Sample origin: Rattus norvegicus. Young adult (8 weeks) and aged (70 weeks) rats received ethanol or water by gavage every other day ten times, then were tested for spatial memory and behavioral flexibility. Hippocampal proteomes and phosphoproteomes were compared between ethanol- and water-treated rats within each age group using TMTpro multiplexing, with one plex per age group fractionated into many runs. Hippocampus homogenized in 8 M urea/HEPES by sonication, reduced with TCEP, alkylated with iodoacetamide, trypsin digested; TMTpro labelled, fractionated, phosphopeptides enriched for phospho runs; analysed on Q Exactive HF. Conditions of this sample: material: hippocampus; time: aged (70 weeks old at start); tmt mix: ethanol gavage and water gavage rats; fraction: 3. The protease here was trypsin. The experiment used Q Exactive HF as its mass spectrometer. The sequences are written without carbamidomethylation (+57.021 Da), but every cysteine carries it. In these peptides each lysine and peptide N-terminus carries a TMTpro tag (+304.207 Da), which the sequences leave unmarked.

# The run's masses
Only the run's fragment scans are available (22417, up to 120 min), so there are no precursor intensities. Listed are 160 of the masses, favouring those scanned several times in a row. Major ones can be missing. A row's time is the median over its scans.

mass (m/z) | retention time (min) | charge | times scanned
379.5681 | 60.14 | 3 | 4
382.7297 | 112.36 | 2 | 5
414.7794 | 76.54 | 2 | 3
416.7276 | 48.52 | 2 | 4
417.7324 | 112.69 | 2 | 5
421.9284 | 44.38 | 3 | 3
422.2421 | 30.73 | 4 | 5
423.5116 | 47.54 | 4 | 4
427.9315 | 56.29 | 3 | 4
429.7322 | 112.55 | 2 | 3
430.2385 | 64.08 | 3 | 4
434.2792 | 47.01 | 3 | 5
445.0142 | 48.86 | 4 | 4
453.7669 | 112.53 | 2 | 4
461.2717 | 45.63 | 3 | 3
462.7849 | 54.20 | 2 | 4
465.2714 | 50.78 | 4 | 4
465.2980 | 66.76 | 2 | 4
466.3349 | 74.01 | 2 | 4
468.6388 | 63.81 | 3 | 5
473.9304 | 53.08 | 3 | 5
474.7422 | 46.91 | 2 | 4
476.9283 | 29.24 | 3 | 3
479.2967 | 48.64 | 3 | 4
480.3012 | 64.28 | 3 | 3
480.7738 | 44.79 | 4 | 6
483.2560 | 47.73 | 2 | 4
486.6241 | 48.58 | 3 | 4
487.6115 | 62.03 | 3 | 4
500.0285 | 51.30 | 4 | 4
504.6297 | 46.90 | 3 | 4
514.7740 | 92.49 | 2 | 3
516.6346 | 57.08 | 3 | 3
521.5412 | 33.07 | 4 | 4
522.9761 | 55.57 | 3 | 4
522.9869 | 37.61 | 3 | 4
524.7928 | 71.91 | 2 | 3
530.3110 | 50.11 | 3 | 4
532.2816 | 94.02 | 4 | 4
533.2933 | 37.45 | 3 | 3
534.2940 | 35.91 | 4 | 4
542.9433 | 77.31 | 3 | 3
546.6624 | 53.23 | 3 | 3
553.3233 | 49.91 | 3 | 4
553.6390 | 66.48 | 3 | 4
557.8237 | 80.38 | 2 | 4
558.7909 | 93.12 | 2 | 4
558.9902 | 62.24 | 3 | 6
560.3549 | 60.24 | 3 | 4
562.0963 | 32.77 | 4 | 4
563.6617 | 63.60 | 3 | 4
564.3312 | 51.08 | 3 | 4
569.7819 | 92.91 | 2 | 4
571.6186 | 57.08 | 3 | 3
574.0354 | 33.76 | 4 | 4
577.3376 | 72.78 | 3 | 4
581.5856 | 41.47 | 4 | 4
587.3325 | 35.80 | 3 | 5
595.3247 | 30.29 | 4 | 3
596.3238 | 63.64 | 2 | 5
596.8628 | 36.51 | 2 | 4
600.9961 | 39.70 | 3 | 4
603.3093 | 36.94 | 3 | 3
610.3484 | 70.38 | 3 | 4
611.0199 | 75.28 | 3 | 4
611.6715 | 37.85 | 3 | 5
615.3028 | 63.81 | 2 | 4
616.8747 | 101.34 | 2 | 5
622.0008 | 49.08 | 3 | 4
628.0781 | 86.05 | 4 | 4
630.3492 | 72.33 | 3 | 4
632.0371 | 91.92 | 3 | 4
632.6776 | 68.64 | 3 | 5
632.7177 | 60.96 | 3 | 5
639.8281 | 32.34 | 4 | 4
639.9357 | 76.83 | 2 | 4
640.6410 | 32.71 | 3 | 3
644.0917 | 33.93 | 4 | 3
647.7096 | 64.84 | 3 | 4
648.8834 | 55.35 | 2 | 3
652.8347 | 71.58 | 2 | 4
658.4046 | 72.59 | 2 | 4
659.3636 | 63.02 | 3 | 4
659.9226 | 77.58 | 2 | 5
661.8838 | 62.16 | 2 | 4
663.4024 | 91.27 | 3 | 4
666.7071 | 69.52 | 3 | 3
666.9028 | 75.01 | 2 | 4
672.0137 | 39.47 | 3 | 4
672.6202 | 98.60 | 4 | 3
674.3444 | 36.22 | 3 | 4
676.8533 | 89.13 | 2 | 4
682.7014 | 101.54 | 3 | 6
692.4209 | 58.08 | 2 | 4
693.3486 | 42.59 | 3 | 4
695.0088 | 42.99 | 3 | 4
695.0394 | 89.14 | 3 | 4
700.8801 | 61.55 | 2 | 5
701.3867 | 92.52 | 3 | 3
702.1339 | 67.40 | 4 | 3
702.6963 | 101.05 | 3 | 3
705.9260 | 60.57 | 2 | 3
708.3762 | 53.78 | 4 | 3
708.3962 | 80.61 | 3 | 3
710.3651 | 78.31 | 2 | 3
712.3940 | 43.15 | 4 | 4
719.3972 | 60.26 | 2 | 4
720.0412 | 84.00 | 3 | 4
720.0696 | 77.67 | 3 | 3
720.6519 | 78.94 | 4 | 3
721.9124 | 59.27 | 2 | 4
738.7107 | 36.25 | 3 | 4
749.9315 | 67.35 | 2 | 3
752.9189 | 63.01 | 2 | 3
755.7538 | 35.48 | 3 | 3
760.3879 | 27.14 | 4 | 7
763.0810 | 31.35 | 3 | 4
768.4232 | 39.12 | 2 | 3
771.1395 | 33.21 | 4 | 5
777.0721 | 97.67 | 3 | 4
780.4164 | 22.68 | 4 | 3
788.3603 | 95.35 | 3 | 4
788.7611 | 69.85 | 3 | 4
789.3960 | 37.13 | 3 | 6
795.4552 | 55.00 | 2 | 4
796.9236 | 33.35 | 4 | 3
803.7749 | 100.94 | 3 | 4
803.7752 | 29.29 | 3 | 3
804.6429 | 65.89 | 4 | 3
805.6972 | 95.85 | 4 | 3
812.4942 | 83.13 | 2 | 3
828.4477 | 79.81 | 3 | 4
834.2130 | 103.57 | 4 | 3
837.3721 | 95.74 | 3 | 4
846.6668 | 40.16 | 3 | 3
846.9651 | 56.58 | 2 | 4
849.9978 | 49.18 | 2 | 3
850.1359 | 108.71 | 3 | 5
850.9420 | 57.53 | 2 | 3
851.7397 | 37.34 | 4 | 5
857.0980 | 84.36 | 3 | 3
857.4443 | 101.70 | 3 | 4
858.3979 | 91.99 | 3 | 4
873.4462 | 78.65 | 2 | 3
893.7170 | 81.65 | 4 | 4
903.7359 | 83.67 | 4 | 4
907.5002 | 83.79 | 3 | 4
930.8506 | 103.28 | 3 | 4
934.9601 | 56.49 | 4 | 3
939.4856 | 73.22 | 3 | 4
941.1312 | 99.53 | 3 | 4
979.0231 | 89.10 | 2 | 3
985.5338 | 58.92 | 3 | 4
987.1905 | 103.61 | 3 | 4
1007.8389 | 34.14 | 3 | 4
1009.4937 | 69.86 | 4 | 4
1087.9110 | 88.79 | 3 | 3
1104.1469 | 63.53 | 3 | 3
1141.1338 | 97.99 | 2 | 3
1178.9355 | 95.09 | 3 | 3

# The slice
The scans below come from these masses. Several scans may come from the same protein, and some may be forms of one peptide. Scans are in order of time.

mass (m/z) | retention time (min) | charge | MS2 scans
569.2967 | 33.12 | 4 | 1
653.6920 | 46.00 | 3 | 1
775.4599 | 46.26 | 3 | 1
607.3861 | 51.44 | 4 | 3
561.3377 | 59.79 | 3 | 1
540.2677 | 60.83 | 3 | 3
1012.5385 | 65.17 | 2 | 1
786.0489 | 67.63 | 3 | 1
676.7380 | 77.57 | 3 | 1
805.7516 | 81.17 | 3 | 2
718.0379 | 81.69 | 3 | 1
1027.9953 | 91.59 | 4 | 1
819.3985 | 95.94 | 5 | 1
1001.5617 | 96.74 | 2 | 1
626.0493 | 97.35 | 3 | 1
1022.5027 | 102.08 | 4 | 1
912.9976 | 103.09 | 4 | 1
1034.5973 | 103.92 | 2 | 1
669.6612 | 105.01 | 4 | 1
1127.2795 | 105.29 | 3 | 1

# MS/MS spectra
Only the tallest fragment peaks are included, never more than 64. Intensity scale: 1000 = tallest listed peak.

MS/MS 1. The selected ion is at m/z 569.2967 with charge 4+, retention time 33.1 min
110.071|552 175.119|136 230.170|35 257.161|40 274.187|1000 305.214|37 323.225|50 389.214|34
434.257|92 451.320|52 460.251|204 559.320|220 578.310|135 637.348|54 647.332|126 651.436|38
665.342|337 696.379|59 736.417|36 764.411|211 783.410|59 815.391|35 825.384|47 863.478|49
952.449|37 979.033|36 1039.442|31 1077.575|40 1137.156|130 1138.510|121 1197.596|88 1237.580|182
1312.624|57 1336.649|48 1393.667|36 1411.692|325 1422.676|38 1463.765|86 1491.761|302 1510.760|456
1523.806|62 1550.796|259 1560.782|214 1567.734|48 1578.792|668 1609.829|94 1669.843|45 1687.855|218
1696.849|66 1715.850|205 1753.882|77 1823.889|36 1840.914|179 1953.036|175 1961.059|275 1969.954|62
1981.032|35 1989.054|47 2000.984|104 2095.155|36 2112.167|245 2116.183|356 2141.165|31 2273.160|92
Top hit: ESGSVVVDREESHVADVR [0.99]
Protein: MIA SH3 domain ER export factor 3 (Mia3, A0ABK0LMS4)
Matched peaks: y1 (175.119) | y2 (274.187) | y3 (389.214) | y4 (460.251) | y5 (559.320) | y6 (696.379) | y7 (783.410) | y10 (1197.596) | y11 (1312.624) | y12 (1411.692) | y13 (1510.760) | y14 (1609.829) | y15 (1696.849) | y16 (1753.882) | y17 (1840.914) | b1 (434.257) | b3 (578.310) | b4 (665.342) | b5 (764.411) | b6 (863.478) | b8 (1077.575) | b11 (1491.761) | b12 (1578.792) | b13 (1715.850) | b16 (2000.984) | y2-17 (257.161) | y17-17 (1823.889) | b4-18 (647.332) | b12-18 (1560.782) | a4 (637.348) | a5 (736.417) | a11 (1463.765) | a12 (1550.796) | a13 (1687.855) | imm H (110.071) | whole tag (305.214)

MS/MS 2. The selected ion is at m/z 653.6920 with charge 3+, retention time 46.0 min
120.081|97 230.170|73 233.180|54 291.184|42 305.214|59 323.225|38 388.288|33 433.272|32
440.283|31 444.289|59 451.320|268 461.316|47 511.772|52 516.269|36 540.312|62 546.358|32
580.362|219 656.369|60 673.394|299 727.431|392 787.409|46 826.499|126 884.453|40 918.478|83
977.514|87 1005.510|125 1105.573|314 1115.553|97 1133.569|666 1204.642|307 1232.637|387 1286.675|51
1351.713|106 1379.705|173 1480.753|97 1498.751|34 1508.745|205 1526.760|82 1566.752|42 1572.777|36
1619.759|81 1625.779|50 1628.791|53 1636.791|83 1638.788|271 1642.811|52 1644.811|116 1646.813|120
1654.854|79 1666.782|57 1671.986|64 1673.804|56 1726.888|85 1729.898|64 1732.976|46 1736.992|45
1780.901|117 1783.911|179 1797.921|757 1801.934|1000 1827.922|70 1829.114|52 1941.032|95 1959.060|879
Top hit: RPDMNSQVFEK [0.99]
Protein: MIA SH3 domain ER export factor 3 (Mia3, A0ABK0LMS4)
Matched peaks: y1 (451.320) | y2 (580.362) | y3 (727.431) | y4 (826.499) | y8 (1286.675) | y10 (1498.751) | b1 (461.316) | b3 (673.394) | b5 (918.478) | b6 (1005.510) | b7 (1133.569) | b8 (1232.637) | b9 (1379.705) | b10 (1508.745) | y10-18 (1480.753) | b3-17 (656.369) | b4-17 (787.409) | b7-18 (1115.553) | a6 (977.514) | a7 (1105.573) | a8 (1204.642) | a9 (1351.713) | p (1959.060) | imm F (120.081) | whole tag (305.214)

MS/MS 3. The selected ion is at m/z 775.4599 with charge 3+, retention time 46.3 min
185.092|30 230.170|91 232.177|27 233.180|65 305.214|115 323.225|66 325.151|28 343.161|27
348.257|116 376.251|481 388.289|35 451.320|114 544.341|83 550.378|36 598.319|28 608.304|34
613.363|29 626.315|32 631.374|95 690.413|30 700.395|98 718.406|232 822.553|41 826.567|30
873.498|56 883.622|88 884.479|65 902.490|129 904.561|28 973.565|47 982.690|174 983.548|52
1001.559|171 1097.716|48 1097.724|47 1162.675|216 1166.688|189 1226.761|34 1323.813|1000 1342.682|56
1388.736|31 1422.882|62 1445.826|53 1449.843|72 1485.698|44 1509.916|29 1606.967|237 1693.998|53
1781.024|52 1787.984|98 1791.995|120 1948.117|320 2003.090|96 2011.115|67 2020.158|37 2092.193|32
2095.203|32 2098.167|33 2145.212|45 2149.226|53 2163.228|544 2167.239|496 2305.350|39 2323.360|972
Top hit: APASSPSVPEDVKK [0.99]
Protein: Solute carrier family 4 member 1 adaptor protein (Slc4a1ap, A0A8I6A1K0)
Matched peaks: y1 (451.320) | y2 (883.622) | y3 (982.690) | y4 (1097.716) | y5 (1226.761) | y6 (1323.813) | y7 (1422.882) | y8 (1509.916) | y9 (1606.967) | y10 (1693.998) | y11 (1781.024) | b1 (376.251) | b3 (544.341) | b4 (631.374) | b5 (718.406) | b7 (902.490) | b8 (1001.559) | b11 (1342.682) | b4-18 (613.363) | b5-18 (700.395) | b7-18 (884.479) | b8-18 (983.548) | a1 (348.257) | a5 (690.413) | a8 (973.565) | int. SP (185.092) | int. PASS (343.161) | int. PEDVK (873.498) | whole tag (305.214)

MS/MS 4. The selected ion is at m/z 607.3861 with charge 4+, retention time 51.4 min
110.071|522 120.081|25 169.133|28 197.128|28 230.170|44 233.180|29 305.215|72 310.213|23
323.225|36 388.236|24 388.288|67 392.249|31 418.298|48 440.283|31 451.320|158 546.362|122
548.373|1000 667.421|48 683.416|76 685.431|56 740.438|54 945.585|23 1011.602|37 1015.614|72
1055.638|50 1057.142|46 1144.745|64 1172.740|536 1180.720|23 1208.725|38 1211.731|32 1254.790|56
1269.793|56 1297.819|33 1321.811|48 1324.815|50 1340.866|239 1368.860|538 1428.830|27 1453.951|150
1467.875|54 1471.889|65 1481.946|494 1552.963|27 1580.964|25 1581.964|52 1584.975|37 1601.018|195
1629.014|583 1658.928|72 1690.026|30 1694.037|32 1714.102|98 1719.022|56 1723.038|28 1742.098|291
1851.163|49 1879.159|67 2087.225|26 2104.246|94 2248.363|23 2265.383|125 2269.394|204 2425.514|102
Top hit: IGAHGKPVIFLHPK [0.99]
Protein: Methylmalonyl CoA epimerase (Mcee, A0A8I6AMQ5)
Matched peaks: y1 (451.320) | y2 (548.373) | y3 (685.431) | y5 (945.585) | y8 (1254.790) | b1 (418.298) | b3 (546.362) | b4 (683.416) | b5 (740.438) | b6 (1172.740) | b7 (1269.793) | b8 (1368.860) | b9 (1481.946) | b10 (1629.014) | b11 (1742.098) | b12 (1879.159) | y3-18 (667.421) | a6 (1144.745) | a8 (1340.866) | a9 (1453.951) | a10 (1601.018) | a11 (1714.102) | a12 (1851.163) | int. PV-28 (169.133) | int. PV (197.128) | int. PVI (310.213) | imm H (110.071) | imm F (120.081) | whole tag (305.215)

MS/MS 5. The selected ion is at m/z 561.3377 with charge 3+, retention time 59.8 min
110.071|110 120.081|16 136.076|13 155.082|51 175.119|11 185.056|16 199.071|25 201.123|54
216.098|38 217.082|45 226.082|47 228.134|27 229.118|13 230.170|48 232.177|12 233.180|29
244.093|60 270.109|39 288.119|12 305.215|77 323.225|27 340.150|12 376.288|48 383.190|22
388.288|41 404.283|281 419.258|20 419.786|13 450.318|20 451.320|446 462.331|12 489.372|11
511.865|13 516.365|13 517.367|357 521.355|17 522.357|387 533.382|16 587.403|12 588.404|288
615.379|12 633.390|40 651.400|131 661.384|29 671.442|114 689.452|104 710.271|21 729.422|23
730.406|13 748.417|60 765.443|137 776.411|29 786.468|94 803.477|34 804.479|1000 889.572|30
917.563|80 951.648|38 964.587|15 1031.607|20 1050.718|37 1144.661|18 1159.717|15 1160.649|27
Top hit: VIATDINEAK [0.99]
Protein: Dehydrogenase/reductase SDR family member 6 (Bdh2, D4A1J4)
Matched peaks: y1 (451.320) | y2 (522.357) | y3 (651.400) | y4 (765.443) | b1 (404.283) | b2 (517.367) | b3 (588.404) | b4 (689.452) | b5 (804.479) | b6 (917.563) | b7 (1031.607) | b8 (1160.649) | y3-18 (633.390) | y4-17 (748.417) | b4-18 (671.442) | b5-18 (786.468) | a1 (376.288) | a2 (489.372) | a6 (889.572) | int. TD-18 (199.071) | int. DI-28 (201.123) | int. NE-28 (216.098) | int. TD (217.082) | int. NE-18 (226.082) | int. IN (228.134) | int. DI (229.118) | int. NE (244.093) | int. ATD-18 (270.109) | int. ATD (288.119) | whole tag (305.215)

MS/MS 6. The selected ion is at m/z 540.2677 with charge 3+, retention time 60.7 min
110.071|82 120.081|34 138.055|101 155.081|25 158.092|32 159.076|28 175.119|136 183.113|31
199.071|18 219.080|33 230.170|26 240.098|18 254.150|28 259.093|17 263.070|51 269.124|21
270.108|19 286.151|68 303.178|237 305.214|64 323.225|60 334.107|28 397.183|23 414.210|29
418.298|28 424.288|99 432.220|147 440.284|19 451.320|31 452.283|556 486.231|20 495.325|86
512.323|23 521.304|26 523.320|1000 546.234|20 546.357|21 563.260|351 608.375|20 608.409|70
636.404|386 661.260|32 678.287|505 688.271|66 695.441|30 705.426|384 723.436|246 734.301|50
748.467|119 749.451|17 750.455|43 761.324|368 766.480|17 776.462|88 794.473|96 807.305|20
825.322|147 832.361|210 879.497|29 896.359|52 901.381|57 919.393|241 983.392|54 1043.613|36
Top hit: FALSAM[Oxidation]DMEQR [0.99]
Protein: Glutaminase kidney isoform, mitochondrial (Gls, P13264)
Matched peaks: y1 (175.119) | y2 (303.178) | y3 (432.220) | y4 (563.260) | y5 (678.287) | y6 (825.322) | y7 (896.359) | y8 (983.392) | b1 (452.283) | b2 (523.320) | b3 (636.404) | b4 (723.436) | b5 (794.473) | y1-17 (158.092) | y2-17 (286.151) | y3-18 (414.210) | y4-17 (546.234) | y5-17 (661.260) | y6-64 (761.324) | y6-18 (807.305) | y7-64 (832.361) | y8-64 (919.393) | b4-18 (705.426) | b5-18 (776.462) | a1 (424.288) | a2 (495.325) | a3 (608.409) | a4 (695.441) | a5 (766.480) | int. SA (159.076) | int. AM[Oxidation] (219.080) | int. M[Oxidation]D (263.070) | int. AM[Oxidation]D (334.107) | imm F (120.081) | whole tag (305.214)

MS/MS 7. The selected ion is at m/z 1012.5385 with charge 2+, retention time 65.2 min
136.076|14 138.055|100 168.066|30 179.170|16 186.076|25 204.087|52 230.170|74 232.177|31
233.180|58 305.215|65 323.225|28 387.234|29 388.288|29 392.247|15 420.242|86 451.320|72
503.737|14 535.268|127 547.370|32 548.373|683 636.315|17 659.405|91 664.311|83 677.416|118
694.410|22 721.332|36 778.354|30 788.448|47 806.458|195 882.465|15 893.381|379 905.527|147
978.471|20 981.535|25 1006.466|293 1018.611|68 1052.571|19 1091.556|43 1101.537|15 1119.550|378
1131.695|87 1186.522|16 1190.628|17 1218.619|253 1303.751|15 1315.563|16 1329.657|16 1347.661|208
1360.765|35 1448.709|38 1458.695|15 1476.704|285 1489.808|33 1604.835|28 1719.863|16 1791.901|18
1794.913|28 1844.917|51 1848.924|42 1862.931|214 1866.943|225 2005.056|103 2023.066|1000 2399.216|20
Top hit: DDEGGDLLVEEPK [0.99]
Protein: MIA SH3 domain ER export factor 3 (Mia3, A0ABK0LMS4)
Matched peaks: y1 (451.320) | y2 (548.373) | y3 (677.416) | y4 (806.458) | y5 (905.527) | y6 (1018.611) | y7 (1131.695) | y9 (1303.751) | y10 (1360.765) | y11 (1489.808) | y12 (1604.835) | b1 (420.242) | b2 (535.268) | b3 (664.311) | b4 (721.332) | b5 (778.354) | b6 (893.381) | b7 (1006.466) | b8 (1119.550) | b9 (1218.619) | b10 (1347.661) | b11 (1476.704) | y3-18 (659.405) | y4-18 (788.448) | b8-18 (1101.537) | b10-18 (1329.657) | b11-18 (1458.695) | a1 (392.247) | a3 (636.315) | a7 (978.471) | a8 (1091.556) | a9 (1190.628) | a11 (1448.709) | whole tag (305.215)

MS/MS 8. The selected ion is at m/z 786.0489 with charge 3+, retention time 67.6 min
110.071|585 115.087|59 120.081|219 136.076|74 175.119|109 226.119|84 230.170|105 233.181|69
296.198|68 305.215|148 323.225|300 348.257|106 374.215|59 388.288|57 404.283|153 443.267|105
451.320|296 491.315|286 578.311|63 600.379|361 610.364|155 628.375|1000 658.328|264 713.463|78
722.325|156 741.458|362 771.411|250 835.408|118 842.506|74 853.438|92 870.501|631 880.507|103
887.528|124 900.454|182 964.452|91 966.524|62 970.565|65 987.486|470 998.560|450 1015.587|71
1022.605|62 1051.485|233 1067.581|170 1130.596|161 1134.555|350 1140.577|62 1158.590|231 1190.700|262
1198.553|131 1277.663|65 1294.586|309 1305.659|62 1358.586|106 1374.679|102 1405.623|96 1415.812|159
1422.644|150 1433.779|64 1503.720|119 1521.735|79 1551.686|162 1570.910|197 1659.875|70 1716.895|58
Top hit: VSHLEQCFSELSNM[Oxidation]AAGR [0.99]
Protein: Spectrin beta chain (LOC314251, A6HCB4)
Matched peaks: y1 (175.119) | y4 (374.215) | y7 (722.325) | y8 (835.408) | y9 (964.452) | y10 (1051.485) | y11 (1198.553) | y12 (1358.586) | b1 (404.283) | b2 (491.315) | b3 (628.375) | b4 (741.458) | b5 (870.501) | b6 (998.560) | b7 (1158.590) | b8 (1305.659) | b10 (1521.735) | y7-64 (658.328) | y8-64 (771.411) | y9-64 (900.454) | y10-64 (987.486) | y11-64 (1134.555) | y12-64 (1294.586) | y13-64 (1422.644) | y14-64 (1551.686) | b3-18 (610.364) | b7-18 (1140.577) | b9-18 (1374.679) | b10-18 (1503.720) | a3 (600.379) | a4 (713.463) | a5 (842.506) | a6 (970.565) | a7 (1130.596) | a8 (1277.663) | imm H (110.071) | imm F (120.081) | whole tag (305.215)

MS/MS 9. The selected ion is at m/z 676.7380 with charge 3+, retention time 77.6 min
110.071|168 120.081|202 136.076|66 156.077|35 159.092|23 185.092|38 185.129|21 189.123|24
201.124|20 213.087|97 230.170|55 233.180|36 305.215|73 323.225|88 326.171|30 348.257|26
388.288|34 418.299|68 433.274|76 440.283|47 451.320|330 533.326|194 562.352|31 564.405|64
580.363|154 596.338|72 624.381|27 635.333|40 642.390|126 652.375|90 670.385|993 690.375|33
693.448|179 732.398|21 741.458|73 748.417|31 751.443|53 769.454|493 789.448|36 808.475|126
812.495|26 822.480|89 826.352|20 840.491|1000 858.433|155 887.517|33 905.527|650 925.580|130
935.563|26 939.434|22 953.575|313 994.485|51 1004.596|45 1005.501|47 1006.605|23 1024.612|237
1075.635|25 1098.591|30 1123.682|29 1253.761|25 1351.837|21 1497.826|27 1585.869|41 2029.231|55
Top hit: LN[Deamidated]HVAIAVPDLEK [0.99]
Protein: Methylmalonyl CoA epimerase (Mcee, A0A8I6AMQ5)
Matched peaks: y1 (451.320) | y2 (580.363) | y3 (693.448) | y4 (808.475) | y5 (905.527) | y6 (1004.596) | y7 (1075.635) | b1 (418.299) | b2 (533.326) | b3 (670.385) | b4 (769.454) | b5 (840.491) | b6 (953.575) | b7 (1024.612) | b8 (1123.682) | b12(2+) (789.448) | y2-18 (562.352) | y5-18 (887.517) | b3-18 (652.375) | b4-18 (751.443) | b5-18 (822.480) | b6-18 (935.563) | b7-18 (1006.605) | a3 (642.390) | a4 (741.458) | a5 (812.495) | a6 (925.580) | int. PD-28 (185.092) | int. AI (185.129) | int. PD (213.087) | int. PDL (326.171) | imm H (110.071) | whole tag (305.215)

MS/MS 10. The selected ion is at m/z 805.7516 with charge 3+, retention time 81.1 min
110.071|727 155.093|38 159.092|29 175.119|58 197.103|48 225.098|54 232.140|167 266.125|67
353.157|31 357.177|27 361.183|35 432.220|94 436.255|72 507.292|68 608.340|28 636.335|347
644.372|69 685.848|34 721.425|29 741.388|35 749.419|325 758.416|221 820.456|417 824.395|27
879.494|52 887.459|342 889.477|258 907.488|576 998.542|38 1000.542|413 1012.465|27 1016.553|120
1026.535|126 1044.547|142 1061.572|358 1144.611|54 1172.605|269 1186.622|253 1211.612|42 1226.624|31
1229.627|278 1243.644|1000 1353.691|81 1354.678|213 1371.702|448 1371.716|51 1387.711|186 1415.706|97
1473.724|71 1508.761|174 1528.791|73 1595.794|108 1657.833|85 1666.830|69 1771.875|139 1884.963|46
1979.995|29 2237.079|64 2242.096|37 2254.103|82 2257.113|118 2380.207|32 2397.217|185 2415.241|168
Top hit: MAELASHQGWLENIVAEGR [0.99]
Protein: Spectrin beta chain (LOC314251, A6HCB4)
Matched peaks: y1 (175.119) | y2 (232.140) | y3 (361.183) | y4 (432.220) | y6 (644.372) | y7 (758.416) | y8 (887.459) | y9 (1000.542) | y10 (1186.622) | y11 (1243.644) | y12 (1371.702) | y13 (1508.761) | y14 (1595.794) | y15 (1666.830) | y18 (1979.995) | b1 (436.255) | b2 (507.292) | b3 (636.335) | b4 (749.419) | b5 (820.456) | b6 (907.488) | b7 (1044.547) | b8 (1172.605) | b9 (1229.627) | b10 (1415.706) | b11 (1528.791) | b12 (1657.833) | b13 (1771.875) | b14 (1884.963) | y7-17 (741.388) | y11-17 (1226.624) | y12-18 (1353.691) | y12-17 (1354.678) | b6-18 (889.477) | b7-18 (1026.535) | b9-18 (1211.612) | a3 (608.340) | a4 (721.425) | a6 (879.494) | a7 (1016.553) | a8 (1144.611) | a10 (1387.711) | p (2415.241) | int. SH-28 (197.103) | int. SH (225.098) | int. HQ (266.125) | int. SHQ (353.157) | int. LEN (357.177) | imm H (110.071) | imm W (159.092)

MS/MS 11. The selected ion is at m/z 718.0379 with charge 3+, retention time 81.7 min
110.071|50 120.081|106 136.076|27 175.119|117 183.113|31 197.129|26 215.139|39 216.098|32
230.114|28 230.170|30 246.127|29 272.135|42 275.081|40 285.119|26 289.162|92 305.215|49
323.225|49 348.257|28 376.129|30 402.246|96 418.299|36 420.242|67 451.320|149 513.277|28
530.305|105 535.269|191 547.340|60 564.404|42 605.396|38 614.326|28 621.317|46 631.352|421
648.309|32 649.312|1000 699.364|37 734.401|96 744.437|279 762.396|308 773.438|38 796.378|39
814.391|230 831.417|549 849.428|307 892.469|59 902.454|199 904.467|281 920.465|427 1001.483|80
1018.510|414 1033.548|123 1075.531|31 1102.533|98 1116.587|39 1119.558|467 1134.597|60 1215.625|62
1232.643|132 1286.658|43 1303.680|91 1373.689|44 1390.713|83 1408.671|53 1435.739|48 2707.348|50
Top hit: DDNISALTNCITQLNR [0.99]
Protein: MIA SH3 domain ER export factor 3 (Mia3, A0ABK0LMS4)
Matched peaks: y1 (175.119) | y2 (289.162) | y3 (402.246) | y4 (530.305) | y5 (631.352) | y6 (744.437) | y7 (904.467) | y8 (1018.510) | y9 (1119.558) | y10 (1232.643) | y11 (1303.680) | y12 (1390.713) | b1 (420.242) | b2 (535.269) | b3 (649.312) | b4 (762.396) | b5 (849.428) | b6 (920.465) | b7 (1033.548) | b8 (1134.597) | b10 (1408.671) | y2-17 (272.135) | y4-17 (513.277) | y5-17 (614.326) | y8-17 (1001.483) | y9-17 (1102.533) | y10-17 (1215.625) | y11-17 (1286.658) | y12-17 (1373.689) | b5-18 (831.417) | b6-18 (902.454) | b8-18 (1116.587) | a3 (621.317) | a4 (734.401) | a6 (892.469) | int. LT-18 (197.129) | int. LT (215.139) | int. TN (216.098) | int. TQ (230.114) | int. NC (275.081) | int. TNC (376.129) | whole tag (305.215)

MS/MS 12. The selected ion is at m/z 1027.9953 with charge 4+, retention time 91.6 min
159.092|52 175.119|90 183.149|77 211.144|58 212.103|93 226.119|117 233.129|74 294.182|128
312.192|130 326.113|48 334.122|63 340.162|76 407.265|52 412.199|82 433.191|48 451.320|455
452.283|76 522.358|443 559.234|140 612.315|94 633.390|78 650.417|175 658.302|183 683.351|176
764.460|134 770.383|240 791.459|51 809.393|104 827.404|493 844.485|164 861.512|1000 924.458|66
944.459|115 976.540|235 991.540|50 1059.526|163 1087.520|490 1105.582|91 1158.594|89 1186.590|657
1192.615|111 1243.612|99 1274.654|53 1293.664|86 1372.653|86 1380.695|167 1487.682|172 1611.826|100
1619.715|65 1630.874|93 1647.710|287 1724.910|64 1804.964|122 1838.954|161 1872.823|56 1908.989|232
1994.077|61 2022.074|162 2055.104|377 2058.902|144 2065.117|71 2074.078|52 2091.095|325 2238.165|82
Top hit: FCASGPYVGEDCPQWM[Oxidation]VPITISTSEDPNQAK [0.99]
Protein: Aminopeptidase (Npepps, F1M9V7)
Matched peaks: y1 (451.320) | y2 (522.358) | y3 (650.417) | y4 (764.460) | y5 (861.512) | y6 (976.540) | y7 (1105.582) | y8 (1192.615) | y9 (1293.664) | y10 (1380.695) | y14 (1804.964) | b1 (452.283) | b2 (612.315) | b3 (683.351) | b4 (770.383) | b5 (827.404) | b6 (924.458) | b7 (1087.520) | b8 (1186.590) | b9 (1243.612) | b10 (1372.653) | b11 (1487.682) | b12 (1647.710) | b14 (1872.823) | b15 (2058.902) | y3-17 (633.390) | y5-17 (844.485) | b5-18 (809.393) | a7 (1059.526) | a8 (1158.594) | a12 (1619.715) | int. PI-28 (183.149) | int. PI (211.144) | int. PN (212.103) | int. PQ (226.119) | int. PIT-18 (294.182) | int. PIT (312.192) | int. WM[Oxidation] (334.122) | int. PNQ (340.162) | int. PQW (412.199) | int. WM[Oxidation]V (433.191) | int. PQWM[Oxidation] (559.234) | int. PQWM[Oxidation]V (658.302) | imm W (159.092)

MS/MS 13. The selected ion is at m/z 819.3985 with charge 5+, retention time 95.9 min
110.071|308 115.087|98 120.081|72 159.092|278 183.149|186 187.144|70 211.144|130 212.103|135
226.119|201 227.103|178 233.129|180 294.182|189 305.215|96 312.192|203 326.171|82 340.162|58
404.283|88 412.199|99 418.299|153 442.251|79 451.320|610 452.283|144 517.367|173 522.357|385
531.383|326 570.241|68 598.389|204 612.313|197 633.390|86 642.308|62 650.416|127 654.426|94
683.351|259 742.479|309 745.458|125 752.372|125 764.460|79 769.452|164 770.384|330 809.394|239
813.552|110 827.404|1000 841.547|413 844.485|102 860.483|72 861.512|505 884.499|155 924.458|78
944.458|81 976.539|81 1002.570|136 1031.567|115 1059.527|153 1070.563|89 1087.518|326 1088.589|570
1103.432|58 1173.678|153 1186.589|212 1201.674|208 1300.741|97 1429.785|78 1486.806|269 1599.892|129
Compared with scan 12, the neutral mass is about 16.00 Da lighter. Shared peaks include that scan's b7, b8, y1, y2, y3, y4, y5 and y6.
Top hit: FCASGPYVGEDCPQWMVPITISTSEDPNQAK [0.90]
Protein: Aminopeptidase (Npepps, F1M9V7)
Matched peaks: y1 (451.320) | y2 (522.357) | y3 (650.416) | y4 (764.460) | y5 (861.512) | y6 (976.539) | b1 (452.283) | b2 (612.313) | b3 (683.351) | b4 (770.384) | b5 (827.404) | b6 (924.458) | b7 (1087.518) | b8 (1186.589) | y3-17 (633.390) | y5-17 (844.485) | b4-18 (752.372) | b5-18 (809.394) | a7 (1059.527) | int. PI-28 (183.149) | int. PI (211.144) | int. PN (212.103) | int. PQ (226.119) | int. PIT-18 (294.182) | int. PIT (312.192) | int. PNQ (340.162) | int. PQW (412.199) | int. PQWMV (642.308) | imm F (120.081) | imm W (159.092) | whole tag (305.215)

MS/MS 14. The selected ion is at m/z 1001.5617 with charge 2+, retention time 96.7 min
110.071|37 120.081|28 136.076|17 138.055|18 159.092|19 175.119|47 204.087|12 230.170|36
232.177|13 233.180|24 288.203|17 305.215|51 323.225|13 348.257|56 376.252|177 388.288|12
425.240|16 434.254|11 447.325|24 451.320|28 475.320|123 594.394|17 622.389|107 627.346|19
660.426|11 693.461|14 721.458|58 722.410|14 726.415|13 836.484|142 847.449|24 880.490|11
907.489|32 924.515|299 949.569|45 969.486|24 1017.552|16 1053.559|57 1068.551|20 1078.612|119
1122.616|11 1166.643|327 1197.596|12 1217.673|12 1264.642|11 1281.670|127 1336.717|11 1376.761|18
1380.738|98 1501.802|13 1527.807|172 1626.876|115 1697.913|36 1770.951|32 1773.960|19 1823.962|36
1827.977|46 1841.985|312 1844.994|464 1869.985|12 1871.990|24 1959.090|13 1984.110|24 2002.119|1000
Top hit: AVFVDLEPTVID[Dehydrated]EIR [0.50] / AVFVDLEPTVIDE[Dehydrated]IR [0.35]
The site of the modification is ambiguous.
Protein: Tubulin alpha-4A chain (Tuba4a, Q5XIF6)
Matched peaks under the best match: y1 (175.119) | y2 (288.203) | y5 (627.346) | y6 (726.415) | y8 (924.515) | y9 (1053.559) | y10 (1166.643) | y11 (1281.670) | y12 (1380.738) | y13 (1527.807) | y14 (1626.876) | b1 (376.252) | b2 (475.320) | b3 (622.389) | b4 (721.458) | b5 (836.484) | b6 (949.569) | b7 (1078.612) | y8-17 (907.489) | y11-17 (1264.642) | a1 (348.257) | a2 (447.325) | a3 (594.394) | a4 (693.461) | p (2002.119) | imm F (120.081) | whole tag (305.215)

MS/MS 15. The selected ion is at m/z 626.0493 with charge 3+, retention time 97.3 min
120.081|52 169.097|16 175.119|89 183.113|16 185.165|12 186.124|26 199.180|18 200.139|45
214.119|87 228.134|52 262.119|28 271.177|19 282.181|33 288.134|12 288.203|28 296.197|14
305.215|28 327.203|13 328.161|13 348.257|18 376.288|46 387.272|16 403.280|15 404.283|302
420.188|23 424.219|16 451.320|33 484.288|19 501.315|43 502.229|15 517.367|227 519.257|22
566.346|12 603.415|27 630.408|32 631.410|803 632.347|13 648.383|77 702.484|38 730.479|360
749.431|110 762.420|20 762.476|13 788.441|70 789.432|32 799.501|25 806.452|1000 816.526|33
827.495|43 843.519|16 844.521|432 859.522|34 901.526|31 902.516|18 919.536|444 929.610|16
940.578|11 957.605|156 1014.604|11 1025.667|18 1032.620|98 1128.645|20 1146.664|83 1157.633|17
Top hit: VINVNLIGTFNVIR [0.99]
Protein: 3-hydroxyacyl-CoA dehydrogenase type-2 (Hsd17b10, O70351)
Matched peaks: y1 (175.119) | y2 (288.203) | y3 (387.272) | y4 (501.315) | y5 (648.383) | y6 (749.431) | y7 (806.452) | y8 (919.536) | y9 (1032.620) | y10 (1146.664) | b1 (404.283) | b2 (517.367) | b3 (631.410) | b4 (730.479) | b5 (844.521) | b6 (957.605) | y2-17 (271.177) | y4-17 (484.288) | y7-18 (788.441) | y7-17 (789.432) | y8-18 (901.526) | y8-17 (902.516) | y9-18 (1014.604) | y10-18 (1128.645) | b5-17 (827.495) | b6-17 (940.578) | a1 (376.288) | a3 (603.415) | a4 (702.484) | a5 (816.526) | a6 (929.610) | int. NV-28 (186.124) | int. IN-28 (200.139) | int. NV (214.119) | int. IN (228.134) | int. FN (262.119) | int. INV (327.203) | int. NVN (328.161) | int. GTFN (420.188) | imm F (120.081) | whole tag (305.215)

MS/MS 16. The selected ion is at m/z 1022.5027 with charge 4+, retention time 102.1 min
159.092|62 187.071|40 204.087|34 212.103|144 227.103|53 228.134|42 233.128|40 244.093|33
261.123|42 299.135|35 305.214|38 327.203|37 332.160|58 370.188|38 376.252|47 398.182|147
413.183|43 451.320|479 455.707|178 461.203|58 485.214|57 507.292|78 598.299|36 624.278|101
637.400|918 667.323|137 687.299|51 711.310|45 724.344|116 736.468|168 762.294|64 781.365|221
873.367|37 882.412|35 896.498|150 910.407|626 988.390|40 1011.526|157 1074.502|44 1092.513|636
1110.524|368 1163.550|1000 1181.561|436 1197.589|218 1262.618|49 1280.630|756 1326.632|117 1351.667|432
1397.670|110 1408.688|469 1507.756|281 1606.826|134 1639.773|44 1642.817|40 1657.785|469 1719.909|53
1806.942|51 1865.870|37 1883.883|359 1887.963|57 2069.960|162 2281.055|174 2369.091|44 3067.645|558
Top hit: AMCGGELSAVAGVVLSPNWPEPYAEGEDCVWK [0.99]
Protein: Seizure 6-like protein (Sez6l, D4AD89)
Matched peaks: y1 (451.320) | y2 (637.400) | y3 (736.468) | y4 (896.498) | y5 (1011.526) | y7 (1197.589) | y8 (1326.632) | y9 (1397.670) | y11 (1657.785) | y13 (1883.883) | y14 (2069.960) | y15(2+) (1092.513) | y16 (2281.055) | b1 (376.252) | b2 (507.292) | b3 (667.323) | b4 (724.344) | b5 (781.365) | b6 (910.407) | b8 (1110.524) | b9 (1181.561) | b10 (1280.630) | b11 (1351.667) | b12 (1408.688) | b13 (1507.756) | b14 (1606.826) | b15 (1719.909) | b16 (1806.942) | y11-18 (1639.773) | y13-18 (1865.870) | b9-18 (1163.550) | b10-18 (1262.618) | a6 (882.412) | int. GE (187.071) | int. PN (212.103) | int. PE (227.103) | int. VAG (228.134) | int. PY-28 (233.128) | int. GGE (244.093) | int. PY (261.123) | int. SPN (299.135) | int. VAGV (327.203) | int. PYA (332.160) | int. PNW (398.182) | int. WPE (413.183) | int. EPYA (461.203) | int. SPNW (485.214) | int. PNWPE (624.278) | int. PEPYAE (687.299) | imm W (159.092) | whole tag (305.214)

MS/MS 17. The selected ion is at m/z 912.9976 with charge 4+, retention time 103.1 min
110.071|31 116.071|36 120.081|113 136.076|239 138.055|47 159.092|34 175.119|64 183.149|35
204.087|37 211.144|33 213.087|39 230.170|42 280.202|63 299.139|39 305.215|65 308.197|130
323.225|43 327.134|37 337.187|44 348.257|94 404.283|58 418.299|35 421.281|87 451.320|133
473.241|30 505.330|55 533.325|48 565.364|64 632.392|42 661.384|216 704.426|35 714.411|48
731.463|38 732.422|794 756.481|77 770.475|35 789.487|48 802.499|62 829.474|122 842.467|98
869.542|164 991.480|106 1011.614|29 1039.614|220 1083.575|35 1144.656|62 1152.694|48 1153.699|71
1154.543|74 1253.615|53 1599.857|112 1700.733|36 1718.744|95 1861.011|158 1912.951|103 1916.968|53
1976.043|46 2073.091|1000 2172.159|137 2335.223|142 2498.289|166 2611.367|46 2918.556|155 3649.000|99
Top hit: VEQAPPLIYYVPDFISKEEEEYLLR [0.90]
Protein: Probable RNA/DNA demethylase ALKBH6 (Alkbh6, A6J9W2)
Matched peaks: y1 (175.119) | y10 (1599.857) | b1 (404.283) | b2 (533.325) | b3 (661.384) | b4 (732.422) | b5 (829.474) | b7 (1039.614) | b8 (1152.694) | b4-18 (714.411) | a2 (505.330) | a4 (704.426) | a7 (1011.614) | int. PPL (308.197) | int. PPLI (421.281) | int. PDFI (473.241) | imm F (120.081) | imm Y (136.076) | whole tag (305.215)

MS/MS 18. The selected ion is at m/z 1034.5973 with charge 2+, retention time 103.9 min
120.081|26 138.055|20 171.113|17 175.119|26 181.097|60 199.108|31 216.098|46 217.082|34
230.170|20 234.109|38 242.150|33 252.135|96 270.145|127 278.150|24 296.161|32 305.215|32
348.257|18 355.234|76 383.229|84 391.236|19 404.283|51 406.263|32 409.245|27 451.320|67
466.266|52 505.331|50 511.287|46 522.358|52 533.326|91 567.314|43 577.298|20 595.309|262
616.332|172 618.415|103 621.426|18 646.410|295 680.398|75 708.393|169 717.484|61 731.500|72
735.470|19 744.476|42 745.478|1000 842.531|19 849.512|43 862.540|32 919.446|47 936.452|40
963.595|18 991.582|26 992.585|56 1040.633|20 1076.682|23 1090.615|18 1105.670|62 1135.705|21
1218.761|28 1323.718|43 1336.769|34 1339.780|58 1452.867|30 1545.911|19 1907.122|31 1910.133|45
Top hit: VELVPPTLGEIPTAIQS [0.99]
Protein: ATP synthase F(0) complex subunit g, mitochondrial (Atp5mg, Q6PDU7)
Matched peaks: y2 (234.109) | y6 (616.332) | y13 (1323.718) | b1 (404.283) | b2 (533.326) | b3 (646.410) | b4 (745.478) | b5 (842.531) | b7 (1040.633) | b10 (1339.780) | b11 (1452.867) | y2-18 (216.098) | y2-17 (217.082) | b8-18 (1135.705) | a2 (505.331) | a3 (618.415) | a4 (717.484) | int. LG (171.113) | int. PT-18 (181.097) | int. PT (199.108) | int. IQ (242.150) | int. PTA-18 (252.135) | int. PTA (270.145) | int. PPT-18 (278.150) | int. PPT (296.161) | int. IPTA (383.229) | int. PPTL (409.245) | int. PPTLG (466.266) | int. PTAIQ (511.287) | int. PPTLGE (595.309) | whole tag (305.215)

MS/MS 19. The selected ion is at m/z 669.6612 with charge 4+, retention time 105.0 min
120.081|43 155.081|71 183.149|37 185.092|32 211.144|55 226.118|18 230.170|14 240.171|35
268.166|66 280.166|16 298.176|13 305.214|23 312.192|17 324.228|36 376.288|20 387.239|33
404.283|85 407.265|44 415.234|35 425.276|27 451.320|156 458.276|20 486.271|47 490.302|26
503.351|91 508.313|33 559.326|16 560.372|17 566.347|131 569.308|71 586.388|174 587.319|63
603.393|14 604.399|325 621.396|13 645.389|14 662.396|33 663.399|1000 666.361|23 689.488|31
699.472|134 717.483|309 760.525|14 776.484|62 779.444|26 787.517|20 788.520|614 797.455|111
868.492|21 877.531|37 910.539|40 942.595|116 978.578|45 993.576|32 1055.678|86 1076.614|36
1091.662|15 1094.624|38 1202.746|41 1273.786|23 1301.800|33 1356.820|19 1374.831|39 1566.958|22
Top hit: VVTIAPGLFATPLLTTLPDK [0.99]
Protein: 3-hydroxyacyl-CoA dehydrogenase type-2 (Hsd17b10, O70351)
Matched peaks: y1 (451.320) | y2 (566.347) | y3 (663.399) | y4 (776.484) | y5 (877.531) | y6 (978.578) | y7 (1091.662) | y9 (1301.800) | b1 (404.283) | b2 (503.351) | b3 (604.399) | b4 (717.483) | b5 (788.520) | b7 (942.595) | b8 (1055.678) | b9 (1202.746) | b10 (1273.786) | b11 (1374.831) | y3-18 (645.389) | b3-18 (586.388) | b4-18 (699.472) | b11-18 (1356.820) | b13-18 (1566.958) | a1 (376.288) | a4 (689.488) | a5 (760.525) | int. PG (155.081) | int. PL-28 (183.149) | int. PL (211.144) | int. APG (226.118) | int. PGL (268.166) | int. TPL (312.192) | int. PLL (324.228) | int. PGLF (415.234) | int. TPLL (425.276) | int. PGLFA (486.271) | int. PGLFAT (587.319) | imm F (120.081) | whole tag (305.214)

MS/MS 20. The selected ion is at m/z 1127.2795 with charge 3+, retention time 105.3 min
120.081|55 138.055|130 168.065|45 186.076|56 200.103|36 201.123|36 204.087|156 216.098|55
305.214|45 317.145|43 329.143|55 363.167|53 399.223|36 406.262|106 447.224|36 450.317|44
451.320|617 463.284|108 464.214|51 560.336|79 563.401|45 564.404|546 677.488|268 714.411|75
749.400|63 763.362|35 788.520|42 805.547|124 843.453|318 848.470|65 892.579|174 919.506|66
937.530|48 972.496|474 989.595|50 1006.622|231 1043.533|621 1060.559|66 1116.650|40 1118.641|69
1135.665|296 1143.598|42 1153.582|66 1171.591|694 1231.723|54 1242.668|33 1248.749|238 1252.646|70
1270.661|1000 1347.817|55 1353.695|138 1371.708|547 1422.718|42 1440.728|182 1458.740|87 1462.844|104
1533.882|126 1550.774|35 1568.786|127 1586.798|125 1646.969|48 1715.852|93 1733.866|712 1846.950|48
Top hit: TGPPGEEAQVTSQFIADVIENSQIIK [0.99]
Protein: Exosome complex component RRP43 (Exosc8, A6JVC8)
Matched peaks: y1 (451.320) | y2 (564.404) | y3 (677.488) | y4 (805.547) | y5 (892.579) | y6 (1006.622) | y7 (1135.665) | y8 (1248.749) | y9 (1347.817) | y10 (1462.844) | y11 (1533.882) | y12 (1646.969) | b1 (406.262) | b2 (463.284) | b3 (560.336) | b5 (714.411) | b6 (843.453) | b7 (972.496) | b8 (1043.533) | b9 (1171.591) | b10 (1270.661) | b11 (1371.708) | b12 (1458.740) | b13 (1586.798) | b14 (1733.866) | b15 (1846.950) | y4-17 (788.520) | y6-17 (989.595) | y7-17 (1118.641) | y8-17 (1231.723) | b9-18 (1153.582) | b10-18 (1252.646) | b11-18 (1353.695) | b12-18 (1440.728) | b13-18 (1568.786) | b14-18 (1715.852) | a9 (1143.598) | a10 (1242.668) | int. AQ (200.103) | int. VT (201.123) | int. SQ (216.098) | int. TSQ (317.145) | int. EAQ (329.143) | int. SQF (363.167) | int. IADV (399.223) | int. FIAD (447.224) | int. TSQF (464.214) | imm F (120.081) | whole tag (305.214)

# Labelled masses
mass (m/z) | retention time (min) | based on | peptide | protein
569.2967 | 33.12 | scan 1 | ESGSVVVDREESHVADVR | Mia3
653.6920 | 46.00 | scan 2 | RPDMNSQVFEK | Mia3
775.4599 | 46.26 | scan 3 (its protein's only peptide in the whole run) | APASSPSVPEDVKK | Slc4a1ap (rests on one peptide)
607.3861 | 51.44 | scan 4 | IGAHGKPVIFLHPK | Mcee
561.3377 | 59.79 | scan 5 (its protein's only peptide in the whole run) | VIATDINEAK | Bdh2 (rests on one peptide)
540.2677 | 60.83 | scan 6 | FALSAM[Oxidation]DMEQR | Gls
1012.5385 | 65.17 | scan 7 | DDEGGDLLVEEPK | Mia3
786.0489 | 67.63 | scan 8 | VSHLEQCFSELSNM[Oxidation]AAGR | Spectrin beta chain (A6HCB4)
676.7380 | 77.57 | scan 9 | LN[Deamidated]HVAIAVPDLEK | Mcee
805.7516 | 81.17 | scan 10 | MAELASHQGWLENIVAEGR | Spectrin beta chain (A6HCB4)
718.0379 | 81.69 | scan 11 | DDNISALTNCITQLNR | Mia3
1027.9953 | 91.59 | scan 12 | FCASGPYVGEDCPQWM[Oxidation]VPITISTSEDPNQAK | Npepps
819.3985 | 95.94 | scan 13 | FCASGPYVGEDCPQWMVPITISTSEDPNQAK | Npepps
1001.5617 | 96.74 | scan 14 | AVFVDLEPTVID[Dehydrated]EIR (site uncertain) | Tuba4a
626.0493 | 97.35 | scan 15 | VINVNLIGTFNVIR | Hsd17b10
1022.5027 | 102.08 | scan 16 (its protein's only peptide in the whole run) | AMCGGELSAVAGVVLSPNWPEPYAEGEDCVWK | Sez6l (rests on one peptide)
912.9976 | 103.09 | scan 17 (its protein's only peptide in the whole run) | VEQAPPLIYYVPDFISKEEEEYLLR | Alkbh6 (rests on one peptide)
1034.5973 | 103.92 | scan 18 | VELVPPTLGEIPTAIQS | Atp5mg
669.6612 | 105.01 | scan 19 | VVTIAPGLFATPLLTTLPDK | Hsd17b10
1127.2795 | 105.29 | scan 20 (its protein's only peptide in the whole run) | TGPPGEEAQVTSQFIADVIENSQIIK | Exosc8 (rests on one peptide)

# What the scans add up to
- Scans 1, 2, 7 and 11: 4 peptides of MIA SH3 domain ER export factor 3 (Mia3, A0ABK0LMS4). These scans cover residues 428-440, 740-750, 790-807 and 1465-1480 of its 1968 residues.
- Scans 4 and 9: 2 peptides of Methylmalonyl CoA epimerase (Mcee, A0A8I6AMQ5). These scans cover residues 110-122 and 213-226 of its 238 residues.
- Scans 8 and 10: 2 peptides of Spectrin beta chain (LOC314251, A6HCB4). These scans cover residues 612-629 and 1319-1337 of its 2347 residues.
- Scans 15 and 19: 2 peptides of 3-hydroxyacyl-CoA dehydrogenase type-2 (Hsd17b10, O70351). These scans cover residues 117-130 and 193-212 of its 261 residues.